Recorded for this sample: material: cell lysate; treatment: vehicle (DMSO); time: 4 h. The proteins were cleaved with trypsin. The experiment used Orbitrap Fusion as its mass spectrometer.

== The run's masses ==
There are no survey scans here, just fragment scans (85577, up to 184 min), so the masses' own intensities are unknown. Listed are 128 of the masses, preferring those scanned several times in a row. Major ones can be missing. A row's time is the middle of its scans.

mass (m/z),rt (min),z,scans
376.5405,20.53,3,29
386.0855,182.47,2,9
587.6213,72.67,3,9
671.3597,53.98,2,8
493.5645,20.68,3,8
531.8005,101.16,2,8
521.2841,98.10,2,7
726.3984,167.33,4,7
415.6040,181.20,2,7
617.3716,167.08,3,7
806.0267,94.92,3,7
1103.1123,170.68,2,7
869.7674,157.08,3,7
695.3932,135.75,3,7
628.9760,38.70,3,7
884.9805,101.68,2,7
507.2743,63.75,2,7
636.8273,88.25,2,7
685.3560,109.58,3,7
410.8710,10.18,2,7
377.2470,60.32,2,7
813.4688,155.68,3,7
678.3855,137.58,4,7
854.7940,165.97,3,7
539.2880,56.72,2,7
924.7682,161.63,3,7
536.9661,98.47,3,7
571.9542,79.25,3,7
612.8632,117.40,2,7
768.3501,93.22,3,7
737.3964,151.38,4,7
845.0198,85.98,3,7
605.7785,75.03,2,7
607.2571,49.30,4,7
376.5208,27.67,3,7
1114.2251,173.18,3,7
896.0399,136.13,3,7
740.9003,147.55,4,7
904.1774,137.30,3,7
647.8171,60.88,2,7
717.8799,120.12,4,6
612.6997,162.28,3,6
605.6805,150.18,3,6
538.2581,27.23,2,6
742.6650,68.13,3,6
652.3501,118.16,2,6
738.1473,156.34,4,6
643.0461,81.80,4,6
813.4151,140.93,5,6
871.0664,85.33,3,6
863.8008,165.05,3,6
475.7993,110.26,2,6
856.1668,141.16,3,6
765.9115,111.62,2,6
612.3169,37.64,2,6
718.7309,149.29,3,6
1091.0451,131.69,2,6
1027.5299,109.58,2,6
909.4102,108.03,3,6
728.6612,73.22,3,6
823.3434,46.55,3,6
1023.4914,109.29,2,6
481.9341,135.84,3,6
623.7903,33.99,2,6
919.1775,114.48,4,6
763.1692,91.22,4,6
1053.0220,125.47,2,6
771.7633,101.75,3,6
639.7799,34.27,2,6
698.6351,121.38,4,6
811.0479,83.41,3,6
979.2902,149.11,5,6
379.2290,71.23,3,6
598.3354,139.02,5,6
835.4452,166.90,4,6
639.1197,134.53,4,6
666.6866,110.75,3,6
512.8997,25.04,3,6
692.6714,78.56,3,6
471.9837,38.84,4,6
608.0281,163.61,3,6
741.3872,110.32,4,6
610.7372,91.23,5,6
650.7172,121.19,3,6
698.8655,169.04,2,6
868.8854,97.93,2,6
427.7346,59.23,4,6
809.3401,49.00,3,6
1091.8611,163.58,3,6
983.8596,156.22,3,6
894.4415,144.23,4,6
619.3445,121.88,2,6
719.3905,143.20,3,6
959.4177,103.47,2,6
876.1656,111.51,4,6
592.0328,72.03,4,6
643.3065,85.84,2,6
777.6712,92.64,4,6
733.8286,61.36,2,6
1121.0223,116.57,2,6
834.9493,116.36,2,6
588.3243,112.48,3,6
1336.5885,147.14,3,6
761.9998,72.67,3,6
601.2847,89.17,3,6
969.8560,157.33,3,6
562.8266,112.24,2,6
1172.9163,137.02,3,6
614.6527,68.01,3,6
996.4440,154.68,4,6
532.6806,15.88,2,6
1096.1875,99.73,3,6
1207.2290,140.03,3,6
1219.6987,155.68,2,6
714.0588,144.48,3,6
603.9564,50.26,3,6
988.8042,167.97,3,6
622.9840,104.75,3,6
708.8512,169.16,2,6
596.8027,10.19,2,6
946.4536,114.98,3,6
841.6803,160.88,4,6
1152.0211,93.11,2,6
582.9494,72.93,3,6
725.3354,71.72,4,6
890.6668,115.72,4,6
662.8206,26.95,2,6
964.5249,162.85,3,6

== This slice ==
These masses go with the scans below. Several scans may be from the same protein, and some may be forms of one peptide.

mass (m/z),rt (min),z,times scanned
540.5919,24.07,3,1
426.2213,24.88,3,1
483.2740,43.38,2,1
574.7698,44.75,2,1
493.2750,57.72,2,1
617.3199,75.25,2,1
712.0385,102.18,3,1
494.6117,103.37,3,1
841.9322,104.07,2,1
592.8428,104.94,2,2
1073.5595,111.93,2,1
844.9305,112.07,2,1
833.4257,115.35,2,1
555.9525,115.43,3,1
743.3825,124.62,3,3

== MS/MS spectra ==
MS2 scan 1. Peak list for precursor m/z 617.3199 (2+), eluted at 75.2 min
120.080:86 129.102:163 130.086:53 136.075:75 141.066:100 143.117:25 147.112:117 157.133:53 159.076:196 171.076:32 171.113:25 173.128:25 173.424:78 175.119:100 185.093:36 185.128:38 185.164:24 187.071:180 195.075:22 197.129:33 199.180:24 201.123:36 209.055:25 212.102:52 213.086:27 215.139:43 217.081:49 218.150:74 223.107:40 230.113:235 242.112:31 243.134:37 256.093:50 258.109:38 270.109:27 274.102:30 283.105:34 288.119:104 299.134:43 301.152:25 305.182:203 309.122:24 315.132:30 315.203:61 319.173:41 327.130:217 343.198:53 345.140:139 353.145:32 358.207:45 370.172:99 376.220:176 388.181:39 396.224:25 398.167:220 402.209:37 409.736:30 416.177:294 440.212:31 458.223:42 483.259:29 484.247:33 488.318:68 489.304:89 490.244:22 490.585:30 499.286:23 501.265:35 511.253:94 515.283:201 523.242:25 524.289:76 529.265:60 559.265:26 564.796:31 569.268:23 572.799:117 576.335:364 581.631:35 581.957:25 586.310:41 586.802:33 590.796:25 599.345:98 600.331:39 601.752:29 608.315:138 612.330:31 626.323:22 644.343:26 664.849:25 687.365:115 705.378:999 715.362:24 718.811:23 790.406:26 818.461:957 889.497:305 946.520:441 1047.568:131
Assignment: ADTGAIESLASAK
Probability correct: 99%
Competing matches: n/a
Source protein: PTS system trehalose-specific EIIBC component (treP, A0AA41K487, Enterocloster citroniae)
Explained peaks:
y1-H2O 129.102
y1-NH3 130.086
y1 147.112
int. AI-CO 157.133
a2 159.076
int. AI 185.128
b2 187.071
y2-NH3 201.123
int. TGA-H2O 212.102
int. IE-CO 215.139
int. DT 217.081
y2 218.150
int. TGA 230.113
int. IE 243.134
int. DTG-H2O 256.093
b3-H2O 270.109
int. DTG 274.102
b3 288.119
y3 305.182
b4-H2O 327.130
int. TGAI 343.198
b4 345.140
y4-H2O 358.207
y4 376.220
a5 388.181
b5-H2O 398.167
y8²⁺ 409.736
b5 416.177
y5 489.304
a6 501.265
b6-H2O 511.253
y11-H2O²⁺ 515.283
y11²⁺ 524.289
b6 529.265
y12-H2O²⁺ 572.799
y6 576.335
p-H2O²⁺ 608.315
y7-H2O 687.365
y7 705.378
y8 818.461
y9 889.497
y10 946.520
y11 1047.568

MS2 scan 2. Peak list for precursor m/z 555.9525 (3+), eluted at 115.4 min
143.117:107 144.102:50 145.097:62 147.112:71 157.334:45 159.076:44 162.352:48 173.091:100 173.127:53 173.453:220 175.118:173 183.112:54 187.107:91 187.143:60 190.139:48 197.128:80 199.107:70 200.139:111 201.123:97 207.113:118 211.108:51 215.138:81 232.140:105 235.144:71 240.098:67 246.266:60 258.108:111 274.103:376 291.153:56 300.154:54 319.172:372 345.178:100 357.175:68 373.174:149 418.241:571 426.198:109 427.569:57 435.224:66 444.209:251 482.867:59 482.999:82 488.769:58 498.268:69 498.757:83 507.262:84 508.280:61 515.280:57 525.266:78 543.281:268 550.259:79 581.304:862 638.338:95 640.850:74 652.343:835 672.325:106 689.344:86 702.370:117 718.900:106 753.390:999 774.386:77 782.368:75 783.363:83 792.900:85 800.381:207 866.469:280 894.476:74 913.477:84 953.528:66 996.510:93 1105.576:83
Assignment: TGDVAVEQLTAYVSGR
Probability correct: 99%
Competing matches: n/a
Source protein: PTS system trehalose-specific EIIBC component (treP, A0AA41K487, Enterocloster citroniae)
Explained peaks:
int. TA-CO 145.097
b2 159.076
int. TA 173.091
y1 175.118
int. VS 187.107
int. LT-CO 187.143
int. LT-H2O 197.128
int. LT 215.138
y2 232.140
int. EQ-H2O 240.098
int. EQ 258.108
b3 274.103
y5²⁺ 291.153
int. AVE 300.154
y3 319.172
a4 345.178
int. VEQ 357.175
b4 373.174
y4 418.241
b5-H2O 426.198
int. TAYV 435.224
b5 444.209
y9-H2O²⁺ 488.769
a6 515.280
b6-H2O 525.266
b6 543.281
y5 581.304
y12-H2O²⁺ 638.338
y6 652.343
b7 672.325
y7 753.390
y15-NH3²⁺ 774.386
b8-H2O 782.368
b8 800.381
y8 866.469
b10-H2O 996.510
y10-H2O 1105.576

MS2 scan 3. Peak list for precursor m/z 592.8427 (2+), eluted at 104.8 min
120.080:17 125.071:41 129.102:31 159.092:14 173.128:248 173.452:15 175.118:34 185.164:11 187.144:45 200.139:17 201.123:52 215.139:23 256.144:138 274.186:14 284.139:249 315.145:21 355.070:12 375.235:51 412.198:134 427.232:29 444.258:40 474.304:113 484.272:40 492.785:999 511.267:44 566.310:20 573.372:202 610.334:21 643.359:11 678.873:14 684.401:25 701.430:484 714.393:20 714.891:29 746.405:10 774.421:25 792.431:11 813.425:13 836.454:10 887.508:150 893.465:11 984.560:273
Assignment: SIPWQVVTVR
Probability correct: 99%
Competing matches: n/a
Source protein: 4Fe-4S ferredoxin (WMQ36_19690, A0ABV1D9Y8, Enterocloster hominis)
Explained peaks:
Imm-W 159.092
a2 173.128
y1 175.118
b2 201.123
int. PW-CO 256.144
y2 274.186
int. PW 284.139
int. WQ 315.145
y3 375.235
int. PWQ 412.198
y7²⁺ 444.258
y4 474.304
y8-NH3²⁺ 484.272
y8²⁺ 492.785
int. PWQV 511.267
y5 573.372
int. PWQVV 610.334
y6-NH3 684.401
y6 701.430
y7 887.508
y8 984.560

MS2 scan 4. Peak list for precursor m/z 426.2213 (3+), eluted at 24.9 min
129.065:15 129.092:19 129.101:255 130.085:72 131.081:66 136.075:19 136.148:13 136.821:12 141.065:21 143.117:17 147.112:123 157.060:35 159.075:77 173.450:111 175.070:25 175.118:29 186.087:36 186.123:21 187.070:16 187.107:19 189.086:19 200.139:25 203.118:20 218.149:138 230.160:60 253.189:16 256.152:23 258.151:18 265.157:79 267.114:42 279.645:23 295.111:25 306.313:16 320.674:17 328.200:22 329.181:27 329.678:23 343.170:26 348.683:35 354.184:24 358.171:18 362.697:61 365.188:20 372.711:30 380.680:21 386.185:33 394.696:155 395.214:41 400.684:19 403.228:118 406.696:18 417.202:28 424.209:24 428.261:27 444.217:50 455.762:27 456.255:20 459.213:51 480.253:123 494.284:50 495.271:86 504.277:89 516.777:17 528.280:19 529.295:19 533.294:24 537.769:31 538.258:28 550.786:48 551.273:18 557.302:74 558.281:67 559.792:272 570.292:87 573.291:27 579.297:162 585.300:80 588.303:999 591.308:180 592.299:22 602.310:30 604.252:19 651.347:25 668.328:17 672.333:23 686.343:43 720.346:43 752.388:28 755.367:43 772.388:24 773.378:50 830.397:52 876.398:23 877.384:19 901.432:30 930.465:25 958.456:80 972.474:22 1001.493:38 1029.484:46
Assignment: TGERIESTGQAK
Probability correct: 99%
Competing matches: n/a
Source protein: PRD domain-containing protein (WMQ36_09655, A0ABV1D5G9, Enterocloster hominis)
Explained peaks:
y1-H2O 129.101
y1-NH3 130.085
a2 131.081
b2-H2O 141.065
y1 147.112
b2 159.075
int. GQ 186.087
int. GE 187.070
int. ST 189.086
y2-H2O 200.139
y2 218.149
y3-NH3 329.181
int. GER 343.170
int. TGQA 358.171
y4 403.228
b4 444.217
int. GERI 456.255
y9²⁺ 495.271
y5 504.277
y10-H2O²⁺ 550.786
y10-NH3²⁺ 551.273
b5 557.302
y10²⁺ 559.792
y6-H2O 573.291
y11-H2O²⁺ 579.297
y11²⁺ 588.303
y6 591.308
b6-H2O 668.328
b6 686.343
y7 720.346
b7-H2O 755.367
b7 773.378

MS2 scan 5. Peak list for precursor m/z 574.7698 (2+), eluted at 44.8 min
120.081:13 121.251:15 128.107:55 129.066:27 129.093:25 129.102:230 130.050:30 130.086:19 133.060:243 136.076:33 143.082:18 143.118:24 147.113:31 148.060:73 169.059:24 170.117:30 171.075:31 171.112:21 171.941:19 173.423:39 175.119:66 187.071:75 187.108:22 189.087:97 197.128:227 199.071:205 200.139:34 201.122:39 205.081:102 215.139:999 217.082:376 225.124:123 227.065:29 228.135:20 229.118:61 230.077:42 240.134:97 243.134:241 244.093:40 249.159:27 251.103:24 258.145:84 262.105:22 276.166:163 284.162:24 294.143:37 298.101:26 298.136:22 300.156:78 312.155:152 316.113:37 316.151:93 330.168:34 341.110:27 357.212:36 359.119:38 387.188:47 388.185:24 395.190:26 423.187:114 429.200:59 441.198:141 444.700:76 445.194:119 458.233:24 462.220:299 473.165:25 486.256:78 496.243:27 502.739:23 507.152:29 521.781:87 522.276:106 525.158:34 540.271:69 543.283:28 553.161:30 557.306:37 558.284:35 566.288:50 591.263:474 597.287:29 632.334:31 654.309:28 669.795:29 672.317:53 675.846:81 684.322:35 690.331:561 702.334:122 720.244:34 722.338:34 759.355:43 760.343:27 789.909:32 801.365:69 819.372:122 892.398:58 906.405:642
Assignment: EISEVEKEGE
Probability correct: 99%
Competing matches: n/a
Source protein: Transcriptional regulator with XRE-family HTH domain (ABID13_005513, A0ABV2G6F6, Enterocloster citroniae)
Explained peaks:
y1-H2O 130.050
y1 148.060
y2-H2O 187.071
int. SE-CO 189.087
int. SE-H2O 199.071
int. IS 201.122
y2 205.081
a2 215.139
int. SE 217.082
b2-H2O 225.124
int. EV 229.118
int. EK-H2O 240.134
b2 243.134
int. EK 258.145
b3-H2O 312.155
y3-H2O 316.113
int. SEV 316.151
b3 330.168
int. VEK 357.212
int. EKE 387.188
b4-H2O 441.198
y8-H2O²⁺ 444.700
y4-NH3 445.194
y4 462.220
int. EVEK 486.256
b5-H2O 540.271
y5 591.263
y6-H2O 672.317
y6 690.331
y7-H2O 801.365
y7 819.372
y8 906.405

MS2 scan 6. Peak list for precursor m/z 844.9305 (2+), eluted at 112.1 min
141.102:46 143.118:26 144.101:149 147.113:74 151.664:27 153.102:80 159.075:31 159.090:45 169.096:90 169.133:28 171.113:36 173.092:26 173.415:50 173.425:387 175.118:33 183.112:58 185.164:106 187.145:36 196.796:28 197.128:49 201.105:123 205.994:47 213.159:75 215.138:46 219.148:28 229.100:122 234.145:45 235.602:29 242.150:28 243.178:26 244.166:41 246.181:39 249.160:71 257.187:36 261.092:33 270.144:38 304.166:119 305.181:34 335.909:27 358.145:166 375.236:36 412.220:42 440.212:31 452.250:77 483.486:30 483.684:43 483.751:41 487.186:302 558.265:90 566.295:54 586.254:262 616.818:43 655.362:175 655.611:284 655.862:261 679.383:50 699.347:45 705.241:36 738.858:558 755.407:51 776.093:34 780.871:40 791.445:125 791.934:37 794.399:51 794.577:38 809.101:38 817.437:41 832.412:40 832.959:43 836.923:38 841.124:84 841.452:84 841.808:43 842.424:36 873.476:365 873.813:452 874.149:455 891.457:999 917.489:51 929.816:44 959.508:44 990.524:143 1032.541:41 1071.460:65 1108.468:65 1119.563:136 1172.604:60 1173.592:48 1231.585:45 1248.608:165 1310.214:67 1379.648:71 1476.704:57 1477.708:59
Assignment: VIPMEEVPDQVFASK
Probability correct: 99%
Competing matches: n/a
Source protein: PTS system trehalose-specific EIIBC component (treP, A0AA41K487, Enterocloster citroniae)
Explained peaks:
y1 147.113
a2 185.164
b2 213.159
y2 234.145
y3 305.181
int. PME 358.145
int. VPDQ 440.212
y4 452.250
int. PMEE 487.186
int. PMEEV 586.254
y6 679.383
y13²⁺ 738.858
y7 794.399
y8 891.457
y9 990.524
y10 1119.563
y11-NH3 1231.585
y11 1248.608
y12 1379.648
y13 1476.704
y13 iso1 1477.708

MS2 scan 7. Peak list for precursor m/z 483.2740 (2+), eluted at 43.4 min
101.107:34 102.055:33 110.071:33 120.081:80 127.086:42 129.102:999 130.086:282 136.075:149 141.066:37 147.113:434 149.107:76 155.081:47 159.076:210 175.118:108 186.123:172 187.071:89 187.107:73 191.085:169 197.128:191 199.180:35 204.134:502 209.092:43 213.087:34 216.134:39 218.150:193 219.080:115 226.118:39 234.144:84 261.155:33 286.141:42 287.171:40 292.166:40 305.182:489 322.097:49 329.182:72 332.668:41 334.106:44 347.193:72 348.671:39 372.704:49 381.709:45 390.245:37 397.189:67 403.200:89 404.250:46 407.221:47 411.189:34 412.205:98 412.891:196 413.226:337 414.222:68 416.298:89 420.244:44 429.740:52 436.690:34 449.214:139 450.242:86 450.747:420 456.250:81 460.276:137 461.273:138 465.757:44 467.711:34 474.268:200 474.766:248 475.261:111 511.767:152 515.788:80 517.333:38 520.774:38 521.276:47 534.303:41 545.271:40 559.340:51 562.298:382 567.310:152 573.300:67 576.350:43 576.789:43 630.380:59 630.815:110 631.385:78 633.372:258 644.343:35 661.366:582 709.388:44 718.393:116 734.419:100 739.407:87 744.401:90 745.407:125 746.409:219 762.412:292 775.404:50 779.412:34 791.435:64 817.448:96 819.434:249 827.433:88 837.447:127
Assignment: RYELVTGK
Probability correct: 99%
Competing matches: n/a
Source protein: PRD domain-containing protein (WMQ36_09655, A0ABV1D5G9, Enterocloster hominis)
Explained peaks:
Imm-K 101.107
Imm-E 102.055
y1-H2O 129.102
y1-NH3 130.086
Imm-Y 136.075
y1 147.113
y2-H2O 186.123
y2-NH3 187.107
y2 204.134
y3-H2O 287.171
y3 305.182
b6-H2O²⁺ 372.704
b6²⁺ 381.709
y4 404.250
b3 449.214
p-H2O²⁺ 474.268
p-NH3²⁺ 474.766
y5 517.333
a4 534.303
b4-NH3 545.271
b4 562.298
a5 633.372
b5-NH3 644.343
b5 661.366
a6 734.419
b6-H2O 744.401
b6 762.412
y7-H2O 791.435
b7 819.434
Apparently also in the isolation window: M(+15.99)ADAVIEAK (2+, m/z 482.24): y2 218.150, b2 219.080, b3 334.106, y3 347.193, y4 460.276, y6 630.380, y7 745.407

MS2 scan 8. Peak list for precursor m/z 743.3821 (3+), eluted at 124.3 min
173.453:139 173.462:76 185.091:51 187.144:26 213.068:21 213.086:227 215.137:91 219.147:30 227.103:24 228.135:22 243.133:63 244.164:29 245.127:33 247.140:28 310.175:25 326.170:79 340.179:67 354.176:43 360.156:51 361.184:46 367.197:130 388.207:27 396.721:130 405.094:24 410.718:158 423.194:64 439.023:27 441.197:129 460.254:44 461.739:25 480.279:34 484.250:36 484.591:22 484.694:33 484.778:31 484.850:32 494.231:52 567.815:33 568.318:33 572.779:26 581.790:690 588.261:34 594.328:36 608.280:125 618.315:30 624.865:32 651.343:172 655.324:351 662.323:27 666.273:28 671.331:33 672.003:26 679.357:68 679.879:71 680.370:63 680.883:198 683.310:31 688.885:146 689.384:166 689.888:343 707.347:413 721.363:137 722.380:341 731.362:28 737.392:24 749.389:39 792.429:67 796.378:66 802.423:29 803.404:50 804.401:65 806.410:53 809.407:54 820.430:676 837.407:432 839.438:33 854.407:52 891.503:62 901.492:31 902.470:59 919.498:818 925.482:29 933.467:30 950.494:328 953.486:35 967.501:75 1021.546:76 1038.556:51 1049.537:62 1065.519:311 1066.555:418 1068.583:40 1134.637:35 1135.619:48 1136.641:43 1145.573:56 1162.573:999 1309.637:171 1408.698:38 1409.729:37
Assignment: none found

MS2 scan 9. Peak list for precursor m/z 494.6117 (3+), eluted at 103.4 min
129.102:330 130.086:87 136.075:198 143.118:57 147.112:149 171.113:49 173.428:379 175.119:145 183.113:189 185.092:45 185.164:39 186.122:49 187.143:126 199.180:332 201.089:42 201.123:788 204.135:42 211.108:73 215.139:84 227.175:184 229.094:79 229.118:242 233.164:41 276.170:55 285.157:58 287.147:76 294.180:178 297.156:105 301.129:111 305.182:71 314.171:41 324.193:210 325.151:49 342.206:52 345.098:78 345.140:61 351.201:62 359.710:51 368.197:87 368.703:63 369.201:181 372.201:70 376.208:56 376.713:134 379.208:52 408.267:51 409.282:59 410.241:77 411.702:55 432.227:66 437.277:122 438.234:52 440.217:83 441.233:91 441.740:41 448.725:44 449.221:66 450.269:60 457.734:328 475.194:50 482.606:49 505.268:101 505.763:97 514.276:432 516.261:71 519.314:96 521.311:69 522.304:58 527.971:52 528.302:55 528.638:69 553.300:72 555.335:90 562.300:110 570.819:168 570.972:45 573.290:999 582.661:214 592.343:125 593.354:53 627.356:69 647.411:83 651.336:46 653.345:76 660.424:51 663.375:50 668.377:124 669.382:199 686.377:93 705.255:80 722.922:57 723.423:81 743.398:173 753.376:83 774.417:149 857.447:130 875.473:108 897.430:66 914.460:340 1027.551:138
Assignment: EVILLGNGIGFGHR
Probability correct: 99%
Competing matches: n/a
Source protein: PRD domain-containing protein (WMQ36_09655, A0ABV1D5G9, Enterocloster hominis)
Explained peaks:
int. LG-CO 143.118
int. LG 171.113
y1 175.119
int. IL-CO 199.180
a2 201.123
b2-H2O 211.108
int. IL 227.175
int. GNG 229.094
b2 229.118
int. LGN 285.157
y5²⁺ 287.147
b3-H2O 324.193
b3 342.206
y3 369.201
y7²⁺ 372.201
b4-H2O 437.277
y9-NH3²⁺ 449.221
y9²⁺ 457.734
y10-NH3²⁺ 505.763
y10²⁺ 514.276
y4 516.261
y11-NH3²⁺ 562.300
y11²⁺ 570.819
y5 573.290
y12²⁺ 627.356
y13-NH3²⁺ 668.377
y6 686.377
y7 743.398
y8 857.447
y9-NH3 897.430
y9 914.460
y10 1027.551

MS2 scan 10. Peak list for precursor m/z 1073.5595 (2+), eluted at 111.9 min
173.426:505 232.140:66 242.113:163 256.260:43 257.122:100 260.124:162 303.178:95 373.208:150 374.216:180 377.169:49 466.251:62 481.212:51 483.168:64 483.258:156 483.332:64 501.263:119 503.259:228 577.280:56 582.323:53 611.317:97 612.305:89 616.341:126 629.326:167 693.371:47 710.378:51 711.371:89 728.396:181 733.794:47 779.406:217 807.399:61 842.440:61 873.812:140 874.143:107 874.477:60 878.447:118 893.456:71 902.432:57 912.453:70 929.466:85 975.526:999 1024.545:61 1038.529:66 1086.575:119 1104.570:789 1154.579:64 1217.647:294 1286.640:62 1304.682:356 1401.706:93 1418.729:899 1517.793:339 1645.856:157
Assignment: TSALQQVNSIEPVYIEAAGR
Probability correct: 99%
Competing matches: n/a
Source protein: PRD domain-containing protein (WMQ36_09655, A0ABV1D5G9, Enterocloster hominis)
Explained peaks:
y2 232.140
b3-H2O 242.113
b3 260.124
y3 303.178
b4 373.208
y4 374.216
b5-H2O 483.258
b5 501.263
y5 503.259
b6-H2O 611.317
b6-NH3 612.305
y6 616.341
b6 629.326
b7-H2O 710.378
b7-NH3 711.371
b7 728.396
y7 779.406
b8 842.440
y16-H2O²⁺ 878.447
b9-NH3 912.453
b9 929.466
y9 975.526
b10-H2O 1024.545
y10 1104.570
b11-NH3 1154.579
y11 1217.647
y12 1304.682
y13-NH3 1401.706
y13 1418.729
y14 1517.793
y15 1645.856

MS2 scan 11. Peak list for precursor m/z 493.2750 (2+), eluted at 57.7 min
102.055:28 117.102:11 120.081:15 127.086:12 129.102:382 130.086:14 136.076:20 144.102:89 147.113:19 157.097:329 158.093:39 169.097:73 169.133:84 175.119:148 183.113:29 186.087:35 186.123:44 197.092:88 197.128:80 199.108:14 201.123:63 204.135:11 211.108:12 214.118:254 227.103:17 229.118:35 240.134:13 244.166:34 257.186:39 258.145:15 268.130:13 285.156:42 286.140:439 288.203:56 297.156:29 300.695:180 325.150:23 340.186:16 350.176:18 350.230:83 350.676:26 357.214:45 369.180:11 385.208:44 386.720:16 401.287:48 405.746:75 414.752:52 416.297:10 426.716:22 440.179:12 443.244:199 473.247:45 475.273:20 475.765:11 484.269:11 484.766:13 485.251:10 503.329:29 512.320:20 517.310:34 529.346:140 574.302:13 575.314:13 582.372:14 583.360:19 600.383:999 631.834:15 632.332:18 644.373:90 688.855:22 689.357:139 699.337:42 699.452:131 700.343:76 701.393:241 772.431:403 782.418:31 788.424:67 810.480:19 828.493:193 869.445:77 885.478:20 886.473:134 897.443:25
Assignment: VNAGDQLIR
Probability correct: 99%
Competing matches: n/a
Source protein: PTS system trehalose-specific EIIBC component (treP, A0AA41K487, Enterocloster citroniae)
Explained peaks:
y1-NH3 158.093
y1 175.119
a2 186.123
b2-NH3 197.092
b2 214.118
b3-NH3 268.130
b3 285.156
y2 288.203
b4-NH3 325.150
y7²⁺ 386.720
y3 401.287
b5-NH3 440.179
p-H2O²⁺ 484.269
p-NH3²⁺ 484.766
y4-NH3 512.320
y4 529.346
y5 644.373
y6 701.393
y7 772.431
y8-NH3 869.445
y8 886.473
Apparently also in the isolation window: GVEVPSLKR (2+, m/z 492.80): b2 157.097, b3 286.140, b4 385.208, y3 416.297, y4 503.329, y5 600.383, y6 699.452, y7 828.493

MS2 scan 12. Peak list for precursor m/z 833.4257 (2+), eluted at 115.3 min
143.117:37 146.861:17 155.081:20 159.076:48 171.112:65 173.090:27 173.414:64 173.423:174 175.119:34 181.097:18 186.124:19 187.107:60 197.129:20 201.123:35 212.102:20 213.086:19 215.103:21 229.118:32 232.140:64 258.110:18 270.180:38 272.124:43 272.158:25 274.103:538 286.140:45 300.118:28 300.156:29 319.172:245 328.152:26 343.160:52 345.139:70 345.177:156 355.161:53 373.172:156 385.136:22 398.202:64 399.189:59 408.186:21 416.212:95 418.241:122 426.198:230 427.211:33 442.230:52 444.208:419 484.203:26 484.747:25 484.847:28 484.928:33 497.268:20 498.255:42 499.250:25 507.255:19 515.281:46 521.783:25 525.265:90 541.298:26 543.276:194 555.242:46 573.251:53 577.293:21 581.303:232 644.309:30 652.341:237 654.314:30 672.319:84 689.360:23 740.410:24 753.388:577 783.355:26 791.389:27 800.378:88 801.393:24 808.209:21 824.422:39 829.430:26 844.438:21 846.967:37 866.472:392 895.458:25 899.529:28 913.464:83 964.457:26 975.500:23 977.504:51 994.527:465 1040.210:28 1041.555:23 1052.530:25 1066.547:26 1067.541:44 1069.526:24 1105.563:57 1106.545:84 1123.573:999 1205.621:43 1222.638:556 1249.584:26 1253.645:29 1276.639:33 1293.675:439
The same neutral mass as scan 2, in a different charge state and at about the same time. The peaks in common include that scan's y1, y2, y3, y4, y5, y6, y7 and y8.
Assignment: TGDVAVEQLTAYVSGR
Probability correct: 99%
Competing matches: n/a
Source protein: PTS system trehalose-specific EIIBC component (treP, A0AA41K487, Enterocloster citroniae)
Explained peaks:
int. VA-CO 143.117
int. TA-H2O 155.081
b2 159.076
int. VA 171.112
int. TA 173.090
y1 175.119
int. VS 187.107
int. VE-CO 201.123
int. DV 215.103
int. VE 229.118
y2 232.140
int. EQ 258.110
int. VAV 270.180
int. GDV 272.124
b3 274.103
int. DVA 286.140
int. AVE 300.156
y3 319.172
int. GDVA 343.160
a4 345.177
b4-H2O 355.161
b4 373.172
a5 416.212
y4 418.241
b5-H2O 426.198
b5 444.208
a6 515.281
b6-H2O 525.265
b6 543.276
y5 581.303
y6 652.341
b7-H2O 654.314
b7 672.319
y7 753.388
b8-NH3 783.355
b8 800.378
p-H2O²⁺ 824.422
y8 866.472
b9-H2O 895.458
b9 913.464
y9-NH3 977.504
y9 994.527
b11-H2O 1067.541
y10-H2O 1105.563
y10-NH3 1106.545
y10 1123.573
y11-NH3 1205.621
y11 1222.638
y12 1293.675

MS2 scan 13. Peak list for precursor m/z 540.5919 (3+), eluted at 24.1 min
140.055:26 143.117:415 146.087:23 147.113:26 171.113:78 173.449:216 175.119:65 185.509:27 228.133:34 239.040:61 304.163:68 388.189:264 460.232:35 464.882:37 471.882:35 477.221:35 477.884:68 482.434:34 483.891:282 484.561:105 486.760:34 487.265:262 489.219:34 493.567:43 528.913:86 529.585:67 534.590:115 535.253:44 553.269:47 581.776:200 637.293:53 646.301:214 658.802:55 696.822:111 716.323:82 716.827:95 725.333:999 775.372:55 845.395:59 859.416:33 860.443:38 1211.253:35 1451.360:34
Assignment: GIGTEGKSDGEREER
Probability correct: 99%
Competing matches: n/a
Source protein: PTS system trehalose-specific EIIBC component (treP, A0AA41K487, Enterocloster citroniae)
Explained peaks:
a2 143.117
b2 171.113
y1 175.119
b3 228.133
y2 304.163
y6²⁺ 388.189
y12³⁺ 464.882
y13³⁺ 483.891
y8²⁺ 489.219
p-H2O³⁺ 534.590
y9²⁺ 553.269
y10²⁺ 581.776
y11-H2O²⁺ 637.293
y11²⁺ 646.301
b13²⁺ 658.802
y12²⁺ 696.822
y13-H2O²⁺ 716.323
y13-NH3²⁺ 716.827
y13²⁺ 725.333
y6 775.372
b9 845.395

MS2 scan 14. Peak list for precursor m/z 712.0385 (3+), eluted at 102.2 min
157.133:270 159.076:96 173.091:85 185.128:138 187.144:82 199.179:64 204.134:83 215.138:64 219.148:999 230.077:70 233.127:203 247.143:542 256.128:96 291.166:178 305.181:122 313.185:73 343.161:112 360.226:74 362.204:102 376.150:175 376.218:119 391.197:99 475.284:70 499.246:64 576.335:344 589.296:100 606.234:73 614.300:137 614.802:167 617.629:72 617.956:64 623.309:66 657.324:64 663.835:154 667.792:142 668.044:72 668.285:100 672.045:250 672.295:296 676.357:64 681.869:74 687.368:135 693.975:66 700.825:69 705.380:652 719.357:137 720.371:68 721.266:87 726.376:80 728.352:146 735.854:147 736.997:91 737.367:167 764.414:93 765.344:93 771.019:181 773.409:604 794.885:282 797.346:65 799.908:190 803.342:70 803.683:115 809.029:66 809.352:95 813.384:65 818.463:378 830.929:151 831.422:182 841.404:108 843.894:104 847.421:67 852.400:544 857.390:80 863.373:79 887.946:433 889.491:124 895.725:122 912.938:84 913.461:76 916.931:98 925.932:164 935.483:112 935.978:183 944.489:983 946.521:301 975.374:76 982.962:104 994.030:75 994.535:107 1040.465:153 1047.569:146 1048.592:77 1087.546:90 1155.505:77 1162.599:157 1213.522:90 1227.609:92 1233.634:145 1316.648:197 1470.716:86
Relative to scan 1, this peptide measures about 900.47 Da heavier. Shared peaks include that scan's y3, y4, y6, y7, y8, y9, y10 and y11. Shifted by that mass: scan 1's b2 to 1087.546 (b10 here), b5 to 1316.648 (b13 here).
Assignment: FVLNDPSKADTGAIESLASAK
Probability correct: 99%
Competing matches: n/a
Source protein: PTS system trehalose-specific EIIBC component (treP, A0AA41K487, Enterocloster citroniae)
Explained peaks:
int. AI-CO 157.133
int. TG 159.076
int. AI 185.128
a2 219.148
int. ND 230.077
b2 247.143
y3 305.181
int. PSK 313.185
int. LND 343.161
b3 360.226
y4 376.218
y6 576.335
b5 589.296
b12-H2O²⁺ 614.300
b12-NH3²⁺ 614.802
b12²⁺ 623.309
y7-H2O 687.368
y7 705.380
y16-H2O²⁺ 764.414
y16²⁺ 773.409
y8 818.463
y17²⁺ 830.929
y18²⁺ 887.946
y9 889.491
y19-H2O²⁺ 935.483
y19-NH3²⁺ 935.978
y19²⁺ 944.489
y10 946.521
y20²⁺ 994.030
y20²⁺ iso1 994.535
y11 1047.569
b10 1087.546
y12 1162.599
b12-H2O 1227.609
y13 1233.634
b13 1316.648

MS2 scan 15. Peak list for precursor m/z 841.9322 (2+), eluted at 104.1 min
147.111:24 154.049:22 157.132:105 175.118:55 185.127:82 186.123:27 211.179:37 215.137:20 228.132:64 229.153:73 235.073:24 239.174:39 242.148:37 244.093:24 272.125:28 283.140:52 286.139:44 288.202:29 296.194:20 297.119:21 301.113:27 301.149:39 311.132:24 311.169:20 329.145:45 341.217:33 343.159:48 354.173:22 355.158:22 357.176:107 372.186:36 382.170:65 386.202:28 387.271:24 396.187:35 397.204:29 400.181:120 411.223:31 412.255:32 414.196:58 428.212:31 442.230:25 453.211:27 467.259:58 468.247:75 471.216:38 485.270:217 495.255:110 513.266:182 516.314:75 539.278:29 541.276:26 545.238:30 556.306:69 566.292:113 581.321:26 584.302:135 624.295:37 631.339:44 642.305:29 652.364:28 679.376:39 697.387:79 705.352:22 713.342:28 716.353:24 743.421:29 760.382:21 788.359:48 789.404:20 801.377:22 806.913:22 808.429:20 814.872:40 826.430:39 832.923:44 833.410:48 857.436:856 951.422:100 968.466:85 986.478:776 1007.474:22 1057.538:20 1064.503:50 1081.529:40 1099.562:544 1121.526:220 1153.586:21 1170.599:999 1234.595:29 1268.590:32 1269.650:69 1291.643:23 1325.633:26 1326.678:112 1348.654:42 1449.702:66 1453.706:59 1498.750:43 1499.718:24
Assignment: ALGDGVAIEPEDEVLR
Probability correct: 99%
Competing matches: n/a
Source protein: PTS system trehalose-specific EIIBC component (treP, A0AA41K487, Enterocloster citroniae)
Explained peaks:
a2 157.132
y1 175.118
b2 185.127
int. GVA 228.132
b3 242.148
int. DGV 272.125
int. LGD 286.139
y2 288.202
int. GDGV 329.145
int. GVAI 341.217
int. LGDG 343.159
b4 357.176
a5 386.202
y3 387.271
b5-H2O 396.187
int. AIEP 411.223
b5 414.196
a6 485.270
b6-H2O 495.255
b6 513.266
y4 516.314
y9-H2O²⁺ 541.276
a7 556.306
b7-H2O 566.292
b7 584.302
y5 631.339
b8-H2O 679.376
b8 697.387
y6 760.382
b9-H2O 808.429
b9 826.430
p-H2O²⁺ 832.923
p-NH3²⁺ 833.410
y7 857.436
y8-H2O 968.466
y8 986.478
y9 1099.562
y10 1170.599
y11 1269.650
y12 1326.678
y14 1498.750

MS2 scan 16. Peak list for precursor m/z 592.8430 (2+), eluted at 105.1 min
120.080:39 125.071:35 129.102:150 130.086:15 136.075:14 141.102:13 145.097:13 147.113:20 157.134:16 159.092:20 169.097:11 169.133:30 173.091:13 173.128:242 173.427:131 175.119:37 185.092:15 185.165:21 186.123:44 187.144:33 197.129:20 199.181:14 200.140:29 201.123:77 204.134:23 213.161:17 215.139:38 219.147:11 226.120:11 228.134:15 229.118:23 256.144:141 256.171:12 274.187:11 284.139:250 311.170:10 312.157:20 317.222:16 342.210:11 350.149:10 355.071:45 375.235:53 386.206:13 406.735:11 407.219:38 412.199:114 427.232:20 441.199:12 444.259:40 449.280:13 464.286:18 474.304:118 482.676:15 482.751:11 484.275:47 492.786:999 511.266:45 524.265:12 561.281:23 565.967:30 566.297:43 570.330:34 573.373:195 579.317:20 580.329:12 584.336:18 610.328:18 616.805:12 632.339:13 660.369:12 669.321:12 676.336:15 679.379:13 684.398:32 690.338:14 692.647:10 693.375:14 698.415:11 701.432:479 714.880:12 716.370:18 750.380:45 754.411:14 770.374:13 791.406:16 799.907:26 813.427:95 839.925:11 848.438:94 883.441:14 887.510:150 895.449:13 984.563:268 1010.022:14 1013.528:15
The same precursor as scan 3 and at about the same time. Shared peaks include scan 3's y3, y4, y5, y6, y7, y7²⁺, y8 and y8²⁺.
Assignment: SIPWQVVTVR
Probability correct: 99%
Competing matches: n/a
Source protein: 4Fe-4S ferredoxin (WMQ36_19690, A0ABV1D9Y8, Enterocloster hominis)
Explained peaks:
Imm-W 159.092
a2 173.128
y1 175.119
int. QV-CO 200.140
b2 201.123
int. QV 228.134
int. PW-CO 256.144
y2 274.187
int. PW 284.139
y6-H2O²⁺ 342.210
y3 375.235
int. PWQ 412.199
y7²⁺ 444.259
y4 474.304
y8-NH3²⁺ 484.275
y8²⁺ 492.786
int. PWQV 511.266
y5 573.373
p-NH3²⁺ 584.336
y6-NH3 684.398
b6-H2O 693.375
y6 701.432
y7 887.510
y8 984.563

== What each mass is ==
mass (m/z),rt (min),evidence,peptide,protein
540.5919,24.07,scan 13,GIGTEGKSDGEREER,treP
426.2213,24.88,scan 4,TGERIESTGQAK,PRD domain-containing protein (A0ABV1D5G9)
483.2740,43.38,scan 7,RYELVTGK,PRD domain-containing protein (A0ABV1D5G9)
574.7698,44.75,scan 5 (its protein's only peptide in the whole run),EISEVEKEGE,Transcriptional regulator with XRE-family HTH domain (A0ABV2G6F6) (rests on one peptide)
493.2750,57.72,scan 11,VNAGDQLIR,treP
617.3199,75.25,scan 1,ADTGAIESLASAK,treP
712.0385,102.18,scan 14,FVLNDPSKADTGAIESLASAK,treP
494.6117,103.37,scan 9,EVILLGNGIGFGHR,PRD domain-containing protein (A0ABV1D5G9)
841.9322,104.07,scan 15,ALGDGVAIEPEDEVLR,treP
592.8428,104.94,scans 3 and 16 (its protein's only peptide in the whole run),SIPWQVVTVR,4Fe-4S ferredoxin (A0ABV1D9Y8) (rests on one peptide)
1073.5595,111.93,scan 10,TSALQQVNSIEPVYIEAAGR,PRD domain-containing protein (A0ABV1D5G9)
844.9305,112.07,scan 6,VIPMEEVPDQVFASK,treP
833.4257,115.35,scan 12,TGDVAVEQLTAYVSGR,treP
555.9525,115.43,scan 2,TGDVAVEQLTAYVSGR,treP
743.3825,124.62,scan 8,unknown,-

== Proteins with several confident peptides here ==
- Scans 1, 2, 6, 11, 12, 13, 14 and 15: 7 peptides of PTS system trehalose-specific EIIBC component (treP, A0AA41K487, Enterocloster citroniae). These scans cover residues 34-54, 470-531 and 585-593 of its 640 residues.
- Scans 4, 7, 9 and 10: 4 peptides of PRD domain-containing protein (WMQ36_09655, A0ABV1D5G9, Enterocloster hominis). These scans cover residues 23-76 of its 272 residues.